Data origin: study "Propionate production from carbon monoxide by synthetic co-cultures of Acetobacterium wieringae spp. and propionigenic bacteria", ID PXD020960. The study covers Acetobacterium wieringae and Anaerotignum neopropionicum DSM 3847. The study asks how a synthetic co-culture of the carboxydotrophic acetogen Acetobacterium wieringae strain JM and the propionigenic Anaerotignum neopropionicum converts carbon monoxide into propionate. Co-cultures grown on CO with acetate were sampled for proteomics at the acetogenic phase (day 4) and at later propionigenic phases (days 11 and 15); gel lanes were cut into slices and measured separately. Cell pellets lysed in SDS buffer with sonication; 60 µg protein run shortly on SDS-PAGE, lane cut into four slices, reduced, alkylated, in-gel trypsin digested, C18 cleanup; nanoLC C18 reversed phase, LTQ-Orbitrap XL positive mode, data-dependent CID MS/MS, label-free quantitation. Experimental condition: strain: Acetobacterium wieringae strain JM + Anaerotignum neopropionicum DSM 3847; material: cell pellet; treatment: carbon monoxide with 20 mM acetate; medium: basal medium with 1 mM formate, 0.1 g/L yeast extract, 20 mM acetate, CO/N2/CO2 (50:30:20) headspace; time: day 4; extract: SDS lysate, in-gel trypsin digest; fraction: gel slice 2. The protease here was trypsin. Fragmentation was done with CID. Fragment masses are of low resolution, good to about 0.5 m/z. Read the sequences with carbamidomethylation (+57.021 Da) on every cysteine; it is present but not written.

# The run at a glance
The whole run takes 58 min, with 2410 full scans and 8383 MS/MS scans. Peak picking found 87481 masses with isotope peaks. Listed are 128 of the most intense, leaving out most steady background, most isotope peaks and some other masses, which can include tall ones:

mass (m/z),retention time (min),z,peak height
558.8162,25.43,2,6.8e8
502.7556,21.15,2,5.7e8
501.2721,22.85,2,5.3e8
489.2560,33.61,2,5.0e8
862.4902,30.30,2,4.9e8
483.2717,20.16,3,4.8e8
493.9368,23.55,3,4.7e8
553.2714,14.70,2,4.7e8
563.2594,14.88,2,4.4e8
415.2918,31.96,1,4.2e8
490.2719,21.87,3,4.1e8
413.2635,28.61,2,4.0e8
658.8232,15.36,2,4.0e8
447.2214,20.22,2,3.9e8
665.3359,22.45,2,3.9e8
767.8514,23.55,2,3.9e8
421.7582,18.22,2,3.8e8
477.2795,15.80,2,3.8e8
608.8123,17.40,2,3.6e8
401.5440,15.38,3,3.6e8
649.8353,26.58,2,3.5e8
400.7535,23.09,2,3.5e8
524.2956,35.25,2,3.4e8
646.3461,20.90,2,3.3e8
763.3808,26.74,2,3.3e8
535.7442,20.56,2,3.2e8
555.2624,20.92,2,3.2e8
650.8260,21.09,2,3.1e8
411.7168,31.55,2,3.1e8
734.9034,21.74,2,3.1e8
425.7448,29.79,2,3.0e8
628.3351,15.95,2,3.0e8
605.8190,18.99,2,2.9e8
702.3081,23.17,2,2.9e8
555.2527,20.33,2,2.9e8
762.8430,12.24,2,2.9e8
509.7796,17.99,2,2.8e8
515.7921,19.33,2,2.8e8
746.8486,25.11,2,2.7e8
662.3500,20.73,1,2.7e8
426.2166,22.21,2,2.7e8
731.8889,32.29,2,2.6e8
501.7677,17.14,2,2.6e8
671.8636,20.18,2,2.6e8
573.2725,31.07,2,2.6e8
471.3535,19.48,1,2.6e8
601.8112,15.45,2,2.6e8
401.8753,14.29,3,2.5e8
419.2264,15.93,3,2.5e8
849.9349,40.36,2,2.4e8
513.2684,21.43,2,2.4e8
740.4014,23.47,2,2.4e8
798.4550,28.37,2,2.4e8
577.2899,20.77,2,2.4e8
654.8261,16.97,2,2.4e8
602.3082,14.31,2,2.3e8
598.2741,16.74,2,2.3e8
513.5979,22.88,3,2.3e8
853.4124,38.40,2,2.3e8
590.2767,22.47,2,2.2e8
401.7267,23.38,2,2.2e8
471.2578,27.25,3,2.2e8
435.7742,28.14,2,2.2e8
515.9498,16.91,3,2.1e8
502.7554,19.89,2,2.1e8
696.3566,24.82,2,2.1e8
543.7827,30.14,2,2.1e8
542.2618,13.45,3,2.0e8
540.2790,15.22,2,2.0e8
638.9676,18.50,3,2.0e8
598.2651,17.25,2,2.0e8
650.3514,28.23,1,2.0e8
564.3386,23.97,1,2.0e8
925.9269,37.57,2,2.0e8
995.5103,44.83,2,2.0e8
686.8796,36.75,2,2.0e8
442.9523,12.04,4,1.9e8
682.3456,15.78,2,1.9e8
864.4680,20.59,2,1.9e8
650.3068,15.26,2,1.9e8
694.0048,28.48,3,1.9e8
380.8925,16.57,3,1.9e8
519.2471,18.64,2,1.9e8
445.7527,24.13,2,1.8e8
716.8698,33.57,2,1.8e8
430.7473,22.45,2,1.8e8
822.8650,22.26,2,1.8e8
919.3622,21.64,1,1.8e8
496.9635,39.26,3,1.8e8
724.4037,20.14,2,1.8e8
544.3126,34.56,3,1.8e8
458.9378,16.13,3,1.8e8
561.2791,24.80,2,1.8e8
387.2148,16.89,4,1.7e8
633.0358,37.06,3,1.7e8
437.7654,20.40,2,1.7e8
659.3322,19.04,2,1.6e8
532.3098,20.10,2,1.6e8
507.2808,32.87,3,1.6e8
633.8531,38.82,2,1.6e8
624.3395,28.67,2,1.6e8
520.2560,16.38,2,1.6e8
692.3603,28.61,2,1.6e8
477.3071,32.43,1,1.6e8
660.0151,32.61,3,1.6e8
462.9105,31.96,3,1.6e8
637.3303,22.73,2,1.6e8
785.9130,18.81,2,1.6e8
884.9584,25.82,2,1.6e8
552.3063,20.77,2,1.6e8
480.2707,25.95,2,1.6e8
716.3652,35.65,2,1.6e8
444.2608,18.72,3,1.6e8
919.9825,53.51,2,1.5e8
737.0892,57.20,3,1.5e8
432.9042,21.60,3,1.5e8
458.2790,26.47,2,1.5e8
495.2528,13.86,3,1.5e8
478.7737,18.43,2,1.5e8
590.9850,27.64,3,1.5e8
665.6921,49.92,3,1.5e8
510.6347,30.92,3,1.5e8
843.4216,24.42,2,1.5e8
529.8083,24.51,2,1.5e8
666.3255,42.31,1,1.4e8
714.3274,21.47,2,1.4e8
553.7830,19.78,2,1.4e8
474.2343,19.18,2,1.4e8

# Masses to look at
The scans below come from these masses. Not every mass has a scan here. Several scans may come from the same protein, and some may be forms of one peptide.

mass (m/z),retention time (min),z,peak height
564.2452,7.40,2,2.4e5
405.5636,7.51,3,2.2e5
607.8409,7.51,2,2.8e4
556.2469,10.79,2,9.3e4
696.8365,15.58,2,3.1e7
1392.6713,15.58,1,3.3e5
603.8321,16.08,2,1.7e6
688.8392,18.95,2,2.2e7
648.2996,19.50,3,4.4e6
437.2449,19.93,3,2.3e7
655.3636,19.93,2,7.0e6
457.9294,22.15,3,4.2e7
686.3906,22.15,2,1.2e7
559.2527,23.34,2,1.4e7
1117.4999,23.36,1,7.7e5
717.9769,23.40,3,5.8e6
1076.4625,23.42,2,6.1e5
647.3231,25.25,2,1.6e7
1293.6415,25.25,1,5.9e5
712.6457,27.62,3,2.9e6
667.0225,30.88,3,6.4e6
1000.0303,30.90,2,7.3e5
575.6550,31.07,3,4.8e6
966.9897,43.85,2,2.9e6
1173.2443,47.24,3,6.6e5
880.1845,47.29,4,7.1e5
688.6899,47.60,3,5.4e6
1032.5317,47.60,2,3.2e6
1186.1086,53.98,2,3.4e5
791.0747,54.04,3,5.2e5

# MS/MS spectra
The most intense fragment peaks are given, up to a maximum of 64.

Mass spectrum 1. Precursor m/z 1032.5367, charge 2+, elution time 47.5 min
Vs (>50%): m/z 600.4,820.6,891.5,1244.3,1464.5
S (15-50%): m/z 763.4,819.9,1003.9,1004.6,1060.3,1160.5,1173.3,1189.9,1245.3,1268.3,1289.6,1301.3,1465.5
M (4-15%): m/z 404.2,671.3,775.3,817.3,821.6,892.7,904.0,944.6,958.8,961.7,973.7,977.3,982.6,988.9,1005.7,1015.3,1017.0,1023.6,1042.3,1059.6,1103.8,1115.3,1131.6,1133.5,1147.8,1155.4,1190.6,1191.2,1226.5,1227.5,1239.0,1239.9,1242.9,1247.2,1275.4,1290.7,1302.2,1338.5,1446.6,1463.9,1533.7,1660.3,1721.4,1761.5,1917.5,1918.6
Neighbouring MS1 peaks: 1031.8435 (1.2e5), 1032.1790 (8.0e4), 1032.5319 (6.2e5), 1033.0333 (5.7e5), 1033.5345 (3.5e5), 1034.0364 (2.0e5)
Ranked matches:
1. GLEACMIEGVLAGYPVTGVK - probable
Explained peaks: 1244.3 is b_12+, 820.6 is y_8+, 1464.5 is b_14+, 600.4 is y_6+, 891.5 is y_9+, 1004.6 is y_10+, 1301.3 is b_13+, 1060.3 is b_10+, 1173.3 is b_11+, 763.4 is y_7+, 1160.5 is y_12+, 1003.9 is y_19++, 1465.5 is b_14+ isotope, 1289.6 is y_13+, 1245.3 is b_12+ isotope, 1446.6 is b_14-H2O+, 1761.5 is b_17+, 904.0 is b_8+, 821.6 is y_8+ isotope, 775.3 is b_7+, 1155.4 is b_11-H2O+, 404.2 is y_4+, 1226.5 is b_12-H2O+, 1533.7 is y_15+, 1042.3 is b_10-H2O+, 1918.6 is b_19+ isotope, 1290.7 is y_13+ isotope, 1302.2 is b_13+ isotope, 892.7 is y_9+ isotope, 1005.7 is y_10+ isotope, 1917.5 is b_19+, 1023.6 is precursor-H2O++, 1227.5 is b_12-H2O+ isotope

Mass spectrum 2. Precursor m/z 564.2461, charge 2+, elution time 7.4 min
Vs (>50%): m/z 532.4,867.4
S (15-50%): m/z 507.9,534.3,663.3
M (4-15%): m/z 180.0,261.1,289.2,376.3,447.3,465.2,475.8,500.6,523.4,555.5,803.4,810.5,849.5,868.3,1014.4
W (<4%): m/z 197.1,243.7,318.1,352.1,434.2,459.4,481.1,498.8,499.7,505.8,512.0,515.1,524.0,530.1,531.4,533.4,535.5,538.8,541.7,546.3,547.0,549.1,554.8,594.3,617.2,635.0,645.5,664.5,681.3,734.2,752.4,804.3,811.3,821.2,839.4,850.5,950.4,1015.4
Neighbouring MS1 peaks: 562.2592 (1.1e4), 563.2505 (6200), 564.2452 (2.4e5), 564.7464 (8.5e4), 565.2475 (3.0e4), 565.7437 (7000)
Ranked matches:
1. IM(+15.99)GM(+15.99)ESASGGR - secure
Explained peaks: 867.4 is y_9+, 507.9 is y_10++, 534.3 is y_6+, 663.3 is y_7+, 555.5 is precursor-H2O++, 868.3 is y_9+ isotope, 376.3 is y_4+, 447.3 is y_5+, 261.1 is b_2+, 289.2 is y_3+, 810.5 is y_8+, 1014.4 is y_10+, 849.5 is y_9-H2O+, 465.2 is b_4+, 752.4 is b_7+, 498.8 is y_10-H2O++, 594.3 is b_5+, 535.5 is y_6+ isotope, 664.5 is y_7+ isotope, 850.5 is y_9-H2O+ isotope, 811.3 is y_8+ isotope, 1015.4 is y_10+ isotope

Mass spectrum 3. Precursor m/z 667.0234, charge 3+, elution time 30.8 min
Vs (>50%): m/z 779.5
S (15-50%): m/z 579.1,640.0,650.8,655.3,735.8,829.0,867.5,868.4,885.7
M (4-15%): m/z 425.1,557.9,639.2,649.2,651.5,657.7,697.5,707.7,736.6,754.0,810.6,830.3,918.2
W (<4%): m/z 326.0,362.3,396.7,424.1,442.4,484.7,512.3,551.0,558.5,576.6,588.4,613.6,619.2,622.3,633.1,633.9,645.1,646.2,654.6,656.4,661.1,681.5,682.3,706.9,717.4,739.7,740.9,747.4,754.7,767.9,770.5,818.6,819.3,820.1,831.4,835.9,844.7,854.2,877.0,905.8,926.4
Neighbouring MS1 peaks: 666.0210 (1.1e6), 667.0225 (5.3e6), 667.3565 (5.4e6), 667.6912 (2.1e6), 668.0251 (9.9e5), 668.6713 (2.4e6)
Ranked matches:
1. QTLVSGLGEM(+15.99)HLEIISQK - secure
Explained peaks: 779.5 is y_14++, 885.7 is y_16++, 650.8 is y_11++, 867.5 is b_9-H2O+, 829.0 is y_15++, 735.8 is y_13++, 557.9 is y_9++, 717.4 is y_6+, 362.3 is y_3+, 622.3 is y_10++, 588.4 is y_5+

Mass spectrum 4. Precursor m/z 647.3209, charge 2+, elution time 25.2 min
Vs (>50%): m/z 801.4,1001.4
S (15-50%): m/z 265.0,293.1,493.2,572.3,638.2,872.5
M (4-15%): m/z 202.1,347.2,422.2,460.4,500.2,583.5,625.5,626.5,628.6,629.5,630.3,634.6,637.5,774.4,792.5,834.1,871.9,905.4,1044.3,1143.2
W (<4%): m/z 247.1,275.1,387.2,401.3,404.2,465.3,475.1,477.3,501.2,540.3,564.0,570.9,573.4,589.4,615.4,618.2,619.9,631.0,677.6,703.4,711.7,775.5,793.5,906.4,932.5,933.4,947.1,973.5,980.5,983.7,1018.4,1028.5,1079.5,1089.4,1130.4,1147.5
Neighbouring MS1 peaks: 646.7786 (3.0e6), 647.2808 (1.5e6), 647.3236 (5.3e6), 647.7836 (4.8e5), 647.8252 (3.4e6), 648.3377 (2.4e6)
Ranked matches:
1. YEEAPMIIAEK - secure
Explained peaks: 1001.4 is y_9+, 801.4 is y_7+, 293.1 is b_2+, 872.5 is y_8+, 493.2 is b_4+, 638.2 is precursor-H2O++, 572.3 is b_5-H2O+, 265.0 is a_2+, 422.2 is b_3+, 347.2 is y_3+, 1018.4 is b_9+, 404.2 is b_3-H2O+, 475.1 is b_4-H2O+, 465.3 is a_4+, 275.1 is b_2-H2O+, 1147.5 is b_10+

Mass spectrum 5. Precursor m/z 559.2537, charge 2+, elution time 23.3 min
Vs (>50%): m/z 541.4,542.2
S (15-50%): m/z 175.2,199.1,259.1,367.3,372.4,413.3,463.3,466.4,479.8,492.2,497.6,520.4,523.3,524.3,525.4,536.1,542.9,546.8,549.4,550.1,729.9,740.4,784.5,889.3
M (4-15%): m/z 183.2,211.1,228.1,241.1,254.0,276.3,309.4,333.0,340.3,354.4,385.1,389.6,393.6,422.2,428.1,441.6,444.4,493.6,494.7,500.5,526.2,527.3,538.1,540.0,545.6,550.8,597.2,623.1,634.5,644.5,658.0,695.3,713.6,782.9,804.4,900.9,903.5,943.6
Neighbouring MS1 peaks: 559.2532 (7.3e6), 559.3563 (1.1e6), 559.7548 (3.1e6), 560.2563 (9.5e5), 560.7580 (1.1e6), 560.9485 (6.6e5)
Ranked matches:
1. GEFSM(+15.99)EFVR - probable
Explained peaks: 466.4 is y_7++, 175.2 is y_1+, 784.5 is y_6+, 943.6 is b_8+, 340.3 is y_5-H2O++

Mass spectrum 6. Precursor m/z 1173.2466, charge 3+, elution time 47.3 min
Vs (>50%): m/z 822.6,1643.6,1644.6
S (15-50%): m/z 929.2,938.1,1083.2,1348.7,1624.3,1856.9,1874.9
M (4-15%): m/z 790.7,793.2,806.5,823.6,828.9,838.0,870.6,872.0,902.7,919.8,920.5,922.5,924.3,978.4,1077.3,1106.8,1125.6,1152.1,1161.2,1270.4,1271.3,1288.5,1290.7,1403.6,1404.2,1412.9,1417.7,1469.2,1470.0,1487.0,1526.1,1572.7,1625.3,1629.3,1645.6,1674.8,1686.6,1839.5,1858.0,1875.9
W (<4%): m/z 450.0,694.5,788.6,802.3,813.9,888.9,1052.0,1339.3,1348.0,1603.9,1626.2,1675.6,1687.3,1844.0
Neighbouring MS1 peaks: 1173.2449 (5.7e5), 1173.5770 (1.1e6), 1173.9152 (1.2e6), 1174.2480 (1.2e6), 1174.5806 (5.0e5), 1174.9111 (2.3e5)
Ranked matches:
1. EAAPVLLEPIYHIDITVPEEYM(+15.99)GDIM(+15.99)GDLNK - secure
Explained peaks: 822.6 is y_14++, 1643.6 is y_14+, 1644.6 is y_14+ isotope, 1874.9 is b_17+, 929.2 is b_17-H2O++, 938.1 is b_17++, 1083.2 is y_28+++, 1856.9 is b_17-H2O+, 1526.1 is y_26++, 1125.6 is y_10+, 1412.9 is y_24++, 978.4 is y_9+, 1875.9 is b_17+ isotope, 1469.2 is y_25++, 1858.0 is b_17-H2O+ isotope, 1674.8 is b_15+, 1403.6 is y_24-H2O++, 1629.3 is b_29++, 872.0 is y_15++, 1572.7 is b_28++, 920.5 is b_9+, 1288.5 is y_11+, 838.0 is b_15++, 922.5 is y_16++, 1675.6 is b_15+ isotope, 694.5 is b_7+

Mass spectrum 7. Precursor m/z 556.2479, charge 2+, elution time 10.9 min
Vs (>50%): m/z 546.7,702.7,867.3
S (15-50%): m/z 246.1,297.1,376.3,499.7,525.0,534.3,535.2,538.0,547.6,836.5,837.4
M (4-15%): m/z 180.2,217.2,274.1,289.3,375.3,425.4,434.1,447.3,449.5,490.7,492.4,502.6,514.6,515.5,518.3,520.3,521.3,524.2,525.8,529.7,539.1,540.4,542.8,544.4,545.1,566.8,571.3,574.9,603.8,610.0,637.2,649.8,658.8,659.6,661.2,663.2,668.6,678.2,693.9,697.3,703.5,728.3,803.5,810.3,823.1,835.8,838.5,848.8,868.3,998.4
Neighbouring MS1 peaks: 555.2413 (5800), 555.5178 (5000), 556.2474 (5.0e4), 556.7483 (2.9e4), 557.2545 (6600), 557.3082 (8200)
Against scan 2, the neutral mass is about 16.00 Da lighter. Recurring here: that scan's y_3+, y_4+, y_5+, y_6+, y_7+, y_8+ and y_9+. Shifted by that mass, divided by the ion's charge: that scan's y_10+ to 998.4, y_10++ to 499.7.
Ranked matches:
1. IMGM(+15.99)ESASGGR - secure
Explained peaks: 867.3 is y_9+, 534.3 is y_6+, 499.7 is y_10++, 376.3 is y_4+, 535.2 is y_6+ isotope, 663.2 is y_7+, 447.3 is y_5+, 868.3 is y_9+ isotope, 217.2 is a_2+, 998.4 is y_10+, 289.3 is y_3+, 434.1 is y_9++, 274.1 is a_3+, 810.3 is y_8+, 637.2 is a_6+

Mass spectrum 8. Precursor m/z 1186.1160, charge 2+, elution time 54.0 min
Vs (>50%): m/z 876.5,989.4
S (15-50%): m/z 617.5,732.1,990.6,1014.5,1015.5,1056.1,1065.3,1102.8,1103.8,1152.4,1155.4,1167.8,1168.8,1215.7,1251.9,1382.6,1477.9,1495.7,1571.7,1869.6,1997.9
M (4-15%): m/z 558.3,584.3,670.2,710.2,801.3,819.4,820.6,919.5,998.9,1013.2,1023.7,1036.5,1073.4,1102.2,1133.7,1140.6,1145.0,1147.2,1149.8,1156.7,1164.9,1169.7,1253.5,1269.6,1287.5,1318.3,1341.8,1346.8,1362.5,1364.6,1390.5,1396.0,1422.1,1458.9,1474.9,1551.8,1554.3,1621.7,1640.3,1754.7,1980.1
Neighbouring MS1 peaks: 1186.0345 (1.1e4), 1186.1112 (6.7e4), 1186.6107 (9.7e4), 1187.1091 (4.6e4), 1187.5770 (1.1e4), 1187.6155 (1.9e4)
Ranked matches:
1. IETPVMENLELLLGSDGGENLK - probable
Explained peaks: 876.5 is y_9+, 989.4 is y_10+, 1495.7 is b_13+, 1014.5 is y_19++, 617.5 is y_6+, 1382.6 is b_12+, 1215.7 is y_12+, 1065.3 is y_20++, 732.1 is y_7+, 1571.7 is y_15+, 1997.9 is b_19+, 819.4 is y_8+, 1364.6 is b_12-H2O+, 1269.6 is b_11+, 1621.7 is b_15-H2O+, 1156.7 is b_10+, 1754.7 is b_16+, 801.3 is y_8-H2O+

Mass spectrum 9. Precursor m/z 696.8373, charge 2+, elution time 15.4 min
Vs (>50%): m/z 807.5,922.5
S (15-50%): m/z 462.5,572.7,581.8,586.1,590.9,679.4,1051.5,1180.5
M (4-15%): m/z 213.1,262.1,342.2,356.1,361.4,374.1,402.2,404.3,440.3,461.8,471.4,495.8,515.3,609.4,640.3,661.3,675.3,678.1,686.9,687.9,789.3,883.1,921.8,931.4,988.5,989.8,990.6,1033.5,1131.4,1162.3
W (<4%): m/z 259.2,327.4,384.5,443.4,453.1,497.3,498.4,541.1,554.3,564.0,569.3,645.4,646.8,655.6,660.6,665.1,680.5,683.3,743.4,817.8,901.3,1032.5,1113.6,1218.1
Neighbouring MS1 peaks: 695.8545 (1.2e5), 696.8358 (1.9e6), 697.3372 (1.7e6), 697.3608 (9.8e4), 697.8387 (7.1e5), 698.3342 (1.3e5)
Ranked matches:
1. LVEEDPTM(+15.99)TVSR - secure
Explained peaks: 807.5 is y_7+, 922.5 is y_8+, 1180.5 is y_10+, 1051.5 is y_9+, 586.1 is b_5+, 590.9 is y_10++, 462.5 is y_4+, 581.8 is y_10-H2O++, 687.9 is precursor-H2O++, 262.1 is y_2+, 931.4 is b_8+, 404.3 is y_7++, 1131.4 is b_10+, 213.1 is b_2+, 471.4 is b_4+, 461.8 is y_8++, 609.4 is y_5+, 342.2 is b_3+, 361.4 is y_3+, 1033.5 is y_9-H2O+, 789.3 is y_7-H2O+, 683.3 is b_6+, 1113.6 is b_10-H2O+, 1032.5 is b_9+, 443.4 is a_4+

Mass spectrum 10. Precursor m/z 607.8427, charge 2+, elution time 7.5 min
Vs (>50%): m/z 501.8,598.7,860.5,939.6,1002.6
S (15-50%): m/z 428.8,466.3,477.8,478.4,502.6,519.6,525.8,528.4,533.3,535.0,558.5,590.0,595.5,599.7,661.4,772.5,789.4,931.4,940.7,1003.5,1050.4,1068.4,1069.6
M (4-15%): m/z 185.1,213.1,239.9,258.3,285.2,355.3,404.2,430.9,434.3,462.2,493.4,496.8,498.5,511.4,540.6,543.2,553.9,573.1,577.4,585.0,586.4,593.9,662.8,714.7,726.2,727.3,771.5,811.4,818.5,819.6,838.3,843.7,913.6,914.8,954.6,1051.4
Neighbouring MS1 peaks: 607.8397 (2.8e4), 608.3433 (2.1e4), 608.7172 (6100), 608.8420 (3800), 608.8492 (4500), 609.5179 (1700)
Ranked matches:
1. VIAAAQKEKEQ - secure
Explained peaks: 501.8 is y_9++, 860.5 is y_7+, 598.7 is precursor-H2O++, 1002.6 is y_9+, 939.6 is b_9+, 661.4 is y_5+, 533.3 is y_4+, 1003.5 is y_9+ isotope, 535.0 is b_10++, 789.4 is y_6+, 940.7 is b_9+ isotope, 466.3 is y_8++, 931.4 is y_8+, 558.5 is y_10++, 430.9 is y_7++, 213.1 is b_2+, 811.4 is b_8+, 404.2 is y_3+, 355.3 is b_4+, 185.1 is a_2+

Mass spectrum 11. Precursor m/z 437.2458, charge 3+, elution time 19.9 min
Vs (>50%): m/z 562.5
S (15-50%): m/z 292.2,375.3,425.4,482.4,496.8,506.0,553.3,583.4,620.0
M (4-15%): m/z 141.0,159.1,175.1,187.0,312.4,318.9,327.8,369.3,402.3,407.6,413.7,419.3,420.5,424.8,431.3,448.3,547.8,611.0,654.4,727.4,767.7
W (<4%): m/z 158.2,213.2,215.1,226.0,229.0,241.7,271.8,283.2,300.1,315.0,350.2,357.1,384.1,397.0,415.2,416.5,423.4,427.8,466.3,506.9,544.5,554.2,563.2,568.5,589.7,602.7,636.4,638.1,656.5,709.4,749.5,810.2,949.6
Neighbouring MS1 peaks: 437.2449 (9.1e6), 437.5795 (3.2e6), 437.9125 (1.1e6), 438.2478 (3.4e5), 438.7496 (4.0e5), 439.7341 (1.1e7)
Ranked matches:
1. ADIDKLATGLHR - secure
Explained peaks: 562.5 is y_10++, 506.0 is y_9++, 620.0 is y_11++, 375.3 is y_7-H2O++ or y_10+++, 496.8 is y_9-H2O++, 482.4 is y_4+, 425.4 is y_3+, 292.2 is y_5++, 583.4 is y_5+, 312.4 is y_2+, 727.4 is b_7+, 611.0 is y_11-H2O++, 187.0 is b_2+, 448.3 is y_8++, 767.7 is y_7+, 431.3 is precursor-H2O+++, 175.1 is y_1+, 159.1 is a_2+, 654.4 is y_6+, 327.8 is y_6++, 656.5 is b_6+, 568.5 is b_11++, 636.4 is y_6-H2O+, 415.2 is b_4+, 158.2 is y_1-NH3+, 300.1 is b_3+

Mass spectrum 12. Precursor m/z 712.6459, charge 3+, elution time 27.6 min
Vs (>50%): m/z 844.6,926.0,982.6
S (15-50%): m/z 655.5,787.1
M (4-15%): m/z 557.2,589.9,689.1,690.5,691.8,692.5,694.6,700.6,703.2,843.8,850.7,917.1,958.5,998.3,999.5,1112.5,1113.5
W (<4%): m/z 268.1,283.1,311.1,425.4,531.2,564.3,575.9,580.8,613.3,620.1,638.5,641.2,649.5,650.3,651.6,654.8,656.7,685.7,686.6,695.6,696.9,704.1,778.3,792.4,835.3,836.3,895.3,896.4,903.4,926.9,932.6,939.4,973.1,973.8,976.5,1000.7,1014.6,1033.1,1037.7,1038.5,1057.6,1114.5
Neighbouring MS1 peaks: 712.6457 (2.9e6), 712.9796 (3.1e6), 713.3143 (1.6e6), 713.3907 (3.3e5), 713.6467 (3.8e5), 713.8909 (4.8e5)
Ranked matches:
1. ATLYDGSYHAVDSDEMSFK - secure
Explained peaks: 926.0 is y_16++, 982.6 is y_17++, 844.6 is y_15++, 787.1 is y_14++, 655.5 is y_17+++, 958.5 is y_8+, 589.9 is b_11++, 1033.1 is y_18++, 564.3 is b_5+, 641.2 is y_5+, 1057.6 is y_9+

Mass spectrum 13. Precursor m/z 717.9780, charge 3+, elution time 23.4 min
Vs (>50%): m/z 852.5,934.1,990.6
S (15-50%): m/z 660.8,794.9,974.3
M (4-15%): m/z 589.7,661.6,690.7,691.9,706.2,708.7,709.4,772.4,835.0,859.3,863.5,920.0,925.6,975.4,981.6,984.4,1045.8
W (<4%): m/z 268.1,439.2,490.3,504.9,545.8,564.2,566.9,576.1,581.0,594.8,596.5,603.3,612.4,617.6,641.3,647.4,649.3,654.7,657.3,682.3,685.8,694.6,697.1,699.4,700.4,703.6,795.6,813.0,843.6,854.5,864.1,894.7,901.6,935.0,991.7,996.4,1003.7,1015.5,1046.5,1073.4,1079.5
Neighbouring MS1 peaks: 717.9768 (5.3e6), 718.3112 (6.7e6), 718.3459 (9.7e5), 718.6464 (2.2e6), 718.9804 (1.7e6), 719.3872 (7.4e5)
Relative to scan 12, the neutral mass is about 16.00 Da heavier. Recurring here: that scan's b_5+. Moved by the same mass, divided by the ion's charge: scan 12's y_5+ to 657.3, y_8+ to 974.3, y_9+ to 1073.4, y_14++ to 794.9, y_15++ to 852.5.
Ranked matches:
1. ATLYDGSYHAVDSDEM(+15.99)SFK - secure
Explained peaks: 934.1 is y_16++, 990.6 is y_17++, 852.5 is y_15++, 794.9 is y_14++, 974.3 is y_8+, 660.8 is y_17+++, 975.4 is y_8+ isotope, 859.3 is y_7+, 772.4 is y_6+, 641.3 is y_11++, 1079.5 is b_10+, 647.4 is b_12++, 504.9 is b_9++, 657.3 is y_5+, 564.2 is b_5+, 1073.4 is y_9+

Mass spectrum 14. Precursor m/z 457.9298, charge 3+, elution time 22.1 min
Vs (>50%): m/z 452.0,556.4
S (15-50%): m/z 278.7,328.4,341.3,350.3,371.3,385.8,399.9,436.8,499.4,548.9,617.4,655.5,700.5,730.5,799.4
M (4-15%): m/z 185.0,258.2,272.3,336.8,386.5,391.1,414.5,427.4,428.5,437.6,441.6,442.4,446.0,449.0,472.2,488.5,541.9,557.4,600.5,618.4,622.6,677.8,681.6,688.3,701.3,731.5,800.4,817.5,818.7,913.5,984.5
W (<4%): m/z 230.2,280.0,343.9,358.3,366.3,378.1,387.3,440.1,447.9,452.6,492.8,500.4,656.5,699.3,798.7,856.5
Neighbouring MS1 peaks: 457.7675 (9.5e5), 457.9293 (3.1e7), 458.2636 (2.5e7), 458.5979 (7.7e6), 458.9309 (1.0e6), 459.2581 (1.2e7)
Ranked matches:
1. QFVDKVVGGAVPR - secure
Explained peaks: 556.4 is y_6+, 452.0 is precursor-H2O+++, 499.4 is y_5+, 399.9 is b_7-H2O++, 548.9 is y_11++, 700.5 is b_6-NH3+, 371.3 is y_3+, 328.4 is y_7++, 278.7 is y_6++, 350.3 is b_6-H2O++, 655.5 is y_7+, 272.3 is y_2+, 541.9 is b_11-H2O++, 913.5 is b_9-NH3+, 557.4 is y_6+ isotope, 258.2 is b_2-H2O+, 622.6 is y_12++, 500.4 is y_5+ isotope, 656.5 is y_7+ isotope, 358.3 is b_3-NH3+

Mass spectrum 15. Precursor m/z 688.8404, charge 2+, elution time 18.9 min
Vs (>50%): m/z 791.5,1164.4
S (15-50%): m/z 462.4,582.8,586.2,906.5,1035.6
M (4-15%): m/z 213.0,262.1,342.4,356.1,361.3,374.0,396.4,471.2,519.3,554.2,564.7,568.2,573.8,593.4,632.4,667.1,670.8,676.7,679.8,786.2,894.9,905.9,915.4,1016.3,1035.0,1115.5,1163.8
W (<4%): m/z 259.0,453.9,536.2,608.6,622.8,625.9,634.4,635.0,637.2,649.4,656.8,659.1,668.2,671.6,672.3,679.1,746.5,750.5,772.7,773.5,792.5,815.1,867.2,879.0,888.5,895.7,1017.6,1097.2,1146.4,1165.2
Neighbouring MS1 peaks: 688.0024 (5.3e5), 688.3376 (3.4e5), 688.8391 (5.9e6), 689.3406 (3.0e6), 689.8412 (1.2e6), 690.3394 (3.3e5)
Against scan 9, the neutral mass is about 15.99 Da lighter. The peaks in common include scan 9's b_3+, b_4+, b_5+, y_2+, y_3+ and y_4+. Moved by the same mass: scan 9's b_8+ to 915.4, b_9+ to 1016.3, b_10+ to 1115.5, y_5+ to 593.4, y_7+ to 791.5.
Ranked matches:
1. LVEEDPTMTVSR - secure
Explained peaks: 791.5 is y_7+, 1164.4 is y_10+, 906.5 is y_8+, 1035.6 is y_9+, 462.4 is y_4+, 586.2 is b_5+, 582.8 is y_10++, 915.4 is b_8+, 262.1 is y_2+, 361.3 is y_3+, 679.8 is precursor-H2O++, 1115.5 is b_10+, 1016.3 is b_9+, 342.4 is b_3+, 471.2 is b_4+, 568.2 is b_5-H2O+, 593.4 is y_5+, 888.5 is y_8-H2O+, 792.5 is y_7+ isotope

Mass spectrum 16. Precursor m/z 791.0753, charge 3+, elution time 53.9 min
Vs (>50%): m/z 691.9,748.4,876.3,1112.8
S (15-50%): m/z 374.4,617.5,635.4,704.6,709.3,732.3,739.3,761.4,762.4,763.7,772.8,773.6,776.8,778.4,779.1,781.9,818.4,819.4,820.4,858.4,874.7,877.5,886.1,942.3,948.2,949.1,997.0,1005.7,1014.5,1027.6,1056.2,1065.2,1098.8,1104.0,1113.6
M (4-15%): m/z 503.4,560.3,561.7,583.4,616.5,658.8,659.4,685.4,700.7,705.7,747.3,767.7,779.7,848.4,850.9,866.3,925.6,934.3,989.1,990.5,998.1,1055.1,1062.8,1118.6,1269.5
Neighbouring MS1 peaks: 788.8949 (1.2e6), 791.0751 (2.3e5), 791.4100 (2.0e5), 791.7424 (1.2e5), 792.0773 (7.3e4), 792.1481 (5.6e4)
Same neutral mass as scan 8, in a different charge state and at about the same time. The peaks in common include that scan's b_11+, y_7+, y_9+, y_19++ and y_20++.
Ranked matches:
1. IETPVMENLELLLGSDGGENLK - secure
Explained peaks: 876.3 is y_9+, 1112.8 is b_21++, 748.4 is b_13++, 691.9 is b_12++, 776.8 is b_14++, 858.4 is y_9-H2O+, 732.3 is y_7+, 635.4 is b_11++, 877.5 is y_9+ isotope, 1065.2 is y_20++, 374.4 is y_3+, 1027.6 is b_9+, 1014.5 is y_19++, 1269.5 is b_11+, 560.3 is y_5+, 850.9 is y_16++, 503.4 is y_4+

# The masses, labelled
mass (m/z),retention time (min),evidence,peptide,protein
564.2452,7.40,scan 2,IM(+15.99)GM(+15.99)ESASGGR,fusA
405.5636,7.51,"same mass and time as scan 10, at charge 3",VIAAAQKEKEQ,fusA
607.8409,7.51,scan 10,VIAAAQKEKEQ,fusA
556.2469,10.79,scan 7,IMGM(+15.99)ESASGGR,fusA
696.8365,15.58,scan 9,LVEEDPTM(+15.99)TVSR,fusA
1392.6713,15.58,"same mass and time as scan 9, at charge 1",LVEEDPTM(+15.99)TVSR,fusA
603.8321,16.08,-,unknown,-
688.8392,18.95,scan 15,LVEEDPTMTVSR,fusA
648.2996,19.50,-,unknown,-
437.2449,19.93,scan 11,ADIDKLATGLHR,fusA
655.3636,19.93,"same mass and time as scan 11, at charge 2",ADIDKLATGLHR,fusA
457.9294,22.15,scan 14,QFVDKVVGGAVPR,fusA
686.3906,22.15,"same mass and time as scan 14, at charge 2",QFVDKVVGGAVPR,fusA
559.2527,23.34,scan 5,GEFSM(+15.99)EFVR,fusA
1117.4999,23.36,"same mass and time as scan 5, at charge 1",GEFSM(+15.99)EFVR,fusA
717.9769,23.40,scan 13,ATLYDGSYHAVDSDEM(+15.99)SFK,fusA
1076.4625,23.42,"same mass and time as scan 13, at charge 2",ATLYDGSYHAVDSDEM(+15.99)SFK,fusA
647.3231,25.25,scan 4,YEEAPMIIAEK,fusA
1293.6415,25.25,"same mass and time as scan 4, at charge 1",YEEAPMIIAEK,fusA
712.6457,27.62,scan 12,ATLYDGSYHAVDSDEMSFK,fusA
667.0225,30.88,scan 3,QTLVSGLGEM(+15.99)HLEIISQK,fusA
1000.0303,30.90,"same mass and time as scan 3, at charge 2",QTLVSGLGEM(+15.99)HLEIISQK,fusA
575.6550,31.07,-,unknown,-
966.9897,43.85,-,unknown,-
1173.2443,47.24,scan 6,EAAPVLLEPIYHIDITVPEEYM(+15.99)GDIM(+15.99)GDLNK,fusA
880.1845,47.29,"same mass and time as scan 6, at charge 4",EAAPVLLEPIYHIDITVPEEYM(+15.99)GDIM(+15.99)GDLNK,fusA
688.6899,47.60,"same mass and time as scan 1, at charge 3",GLEACMIEGVLAGYPVTGVK,fusA
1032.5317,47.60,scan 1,GLEACMIEGVLAGYPVTGVK,fusA
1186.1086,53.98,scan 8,IETPVMENLELLLGSDGGENLK,hisS
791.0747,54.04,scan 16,IETPVMENLELLLGSDGGENLK,hisS

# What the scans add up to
- Scans 1, 2, 3, 4, 5, 6, 7, 9, 10, 11, 12, 13, 14 and 15: 11 peptides of Elongation factor G (fusA, A0A5D0WND1). These scans cover residues 413-436, 442-459, 519-531, 540-578, 591-621, 626-636 and 663-693 of its 693 residues.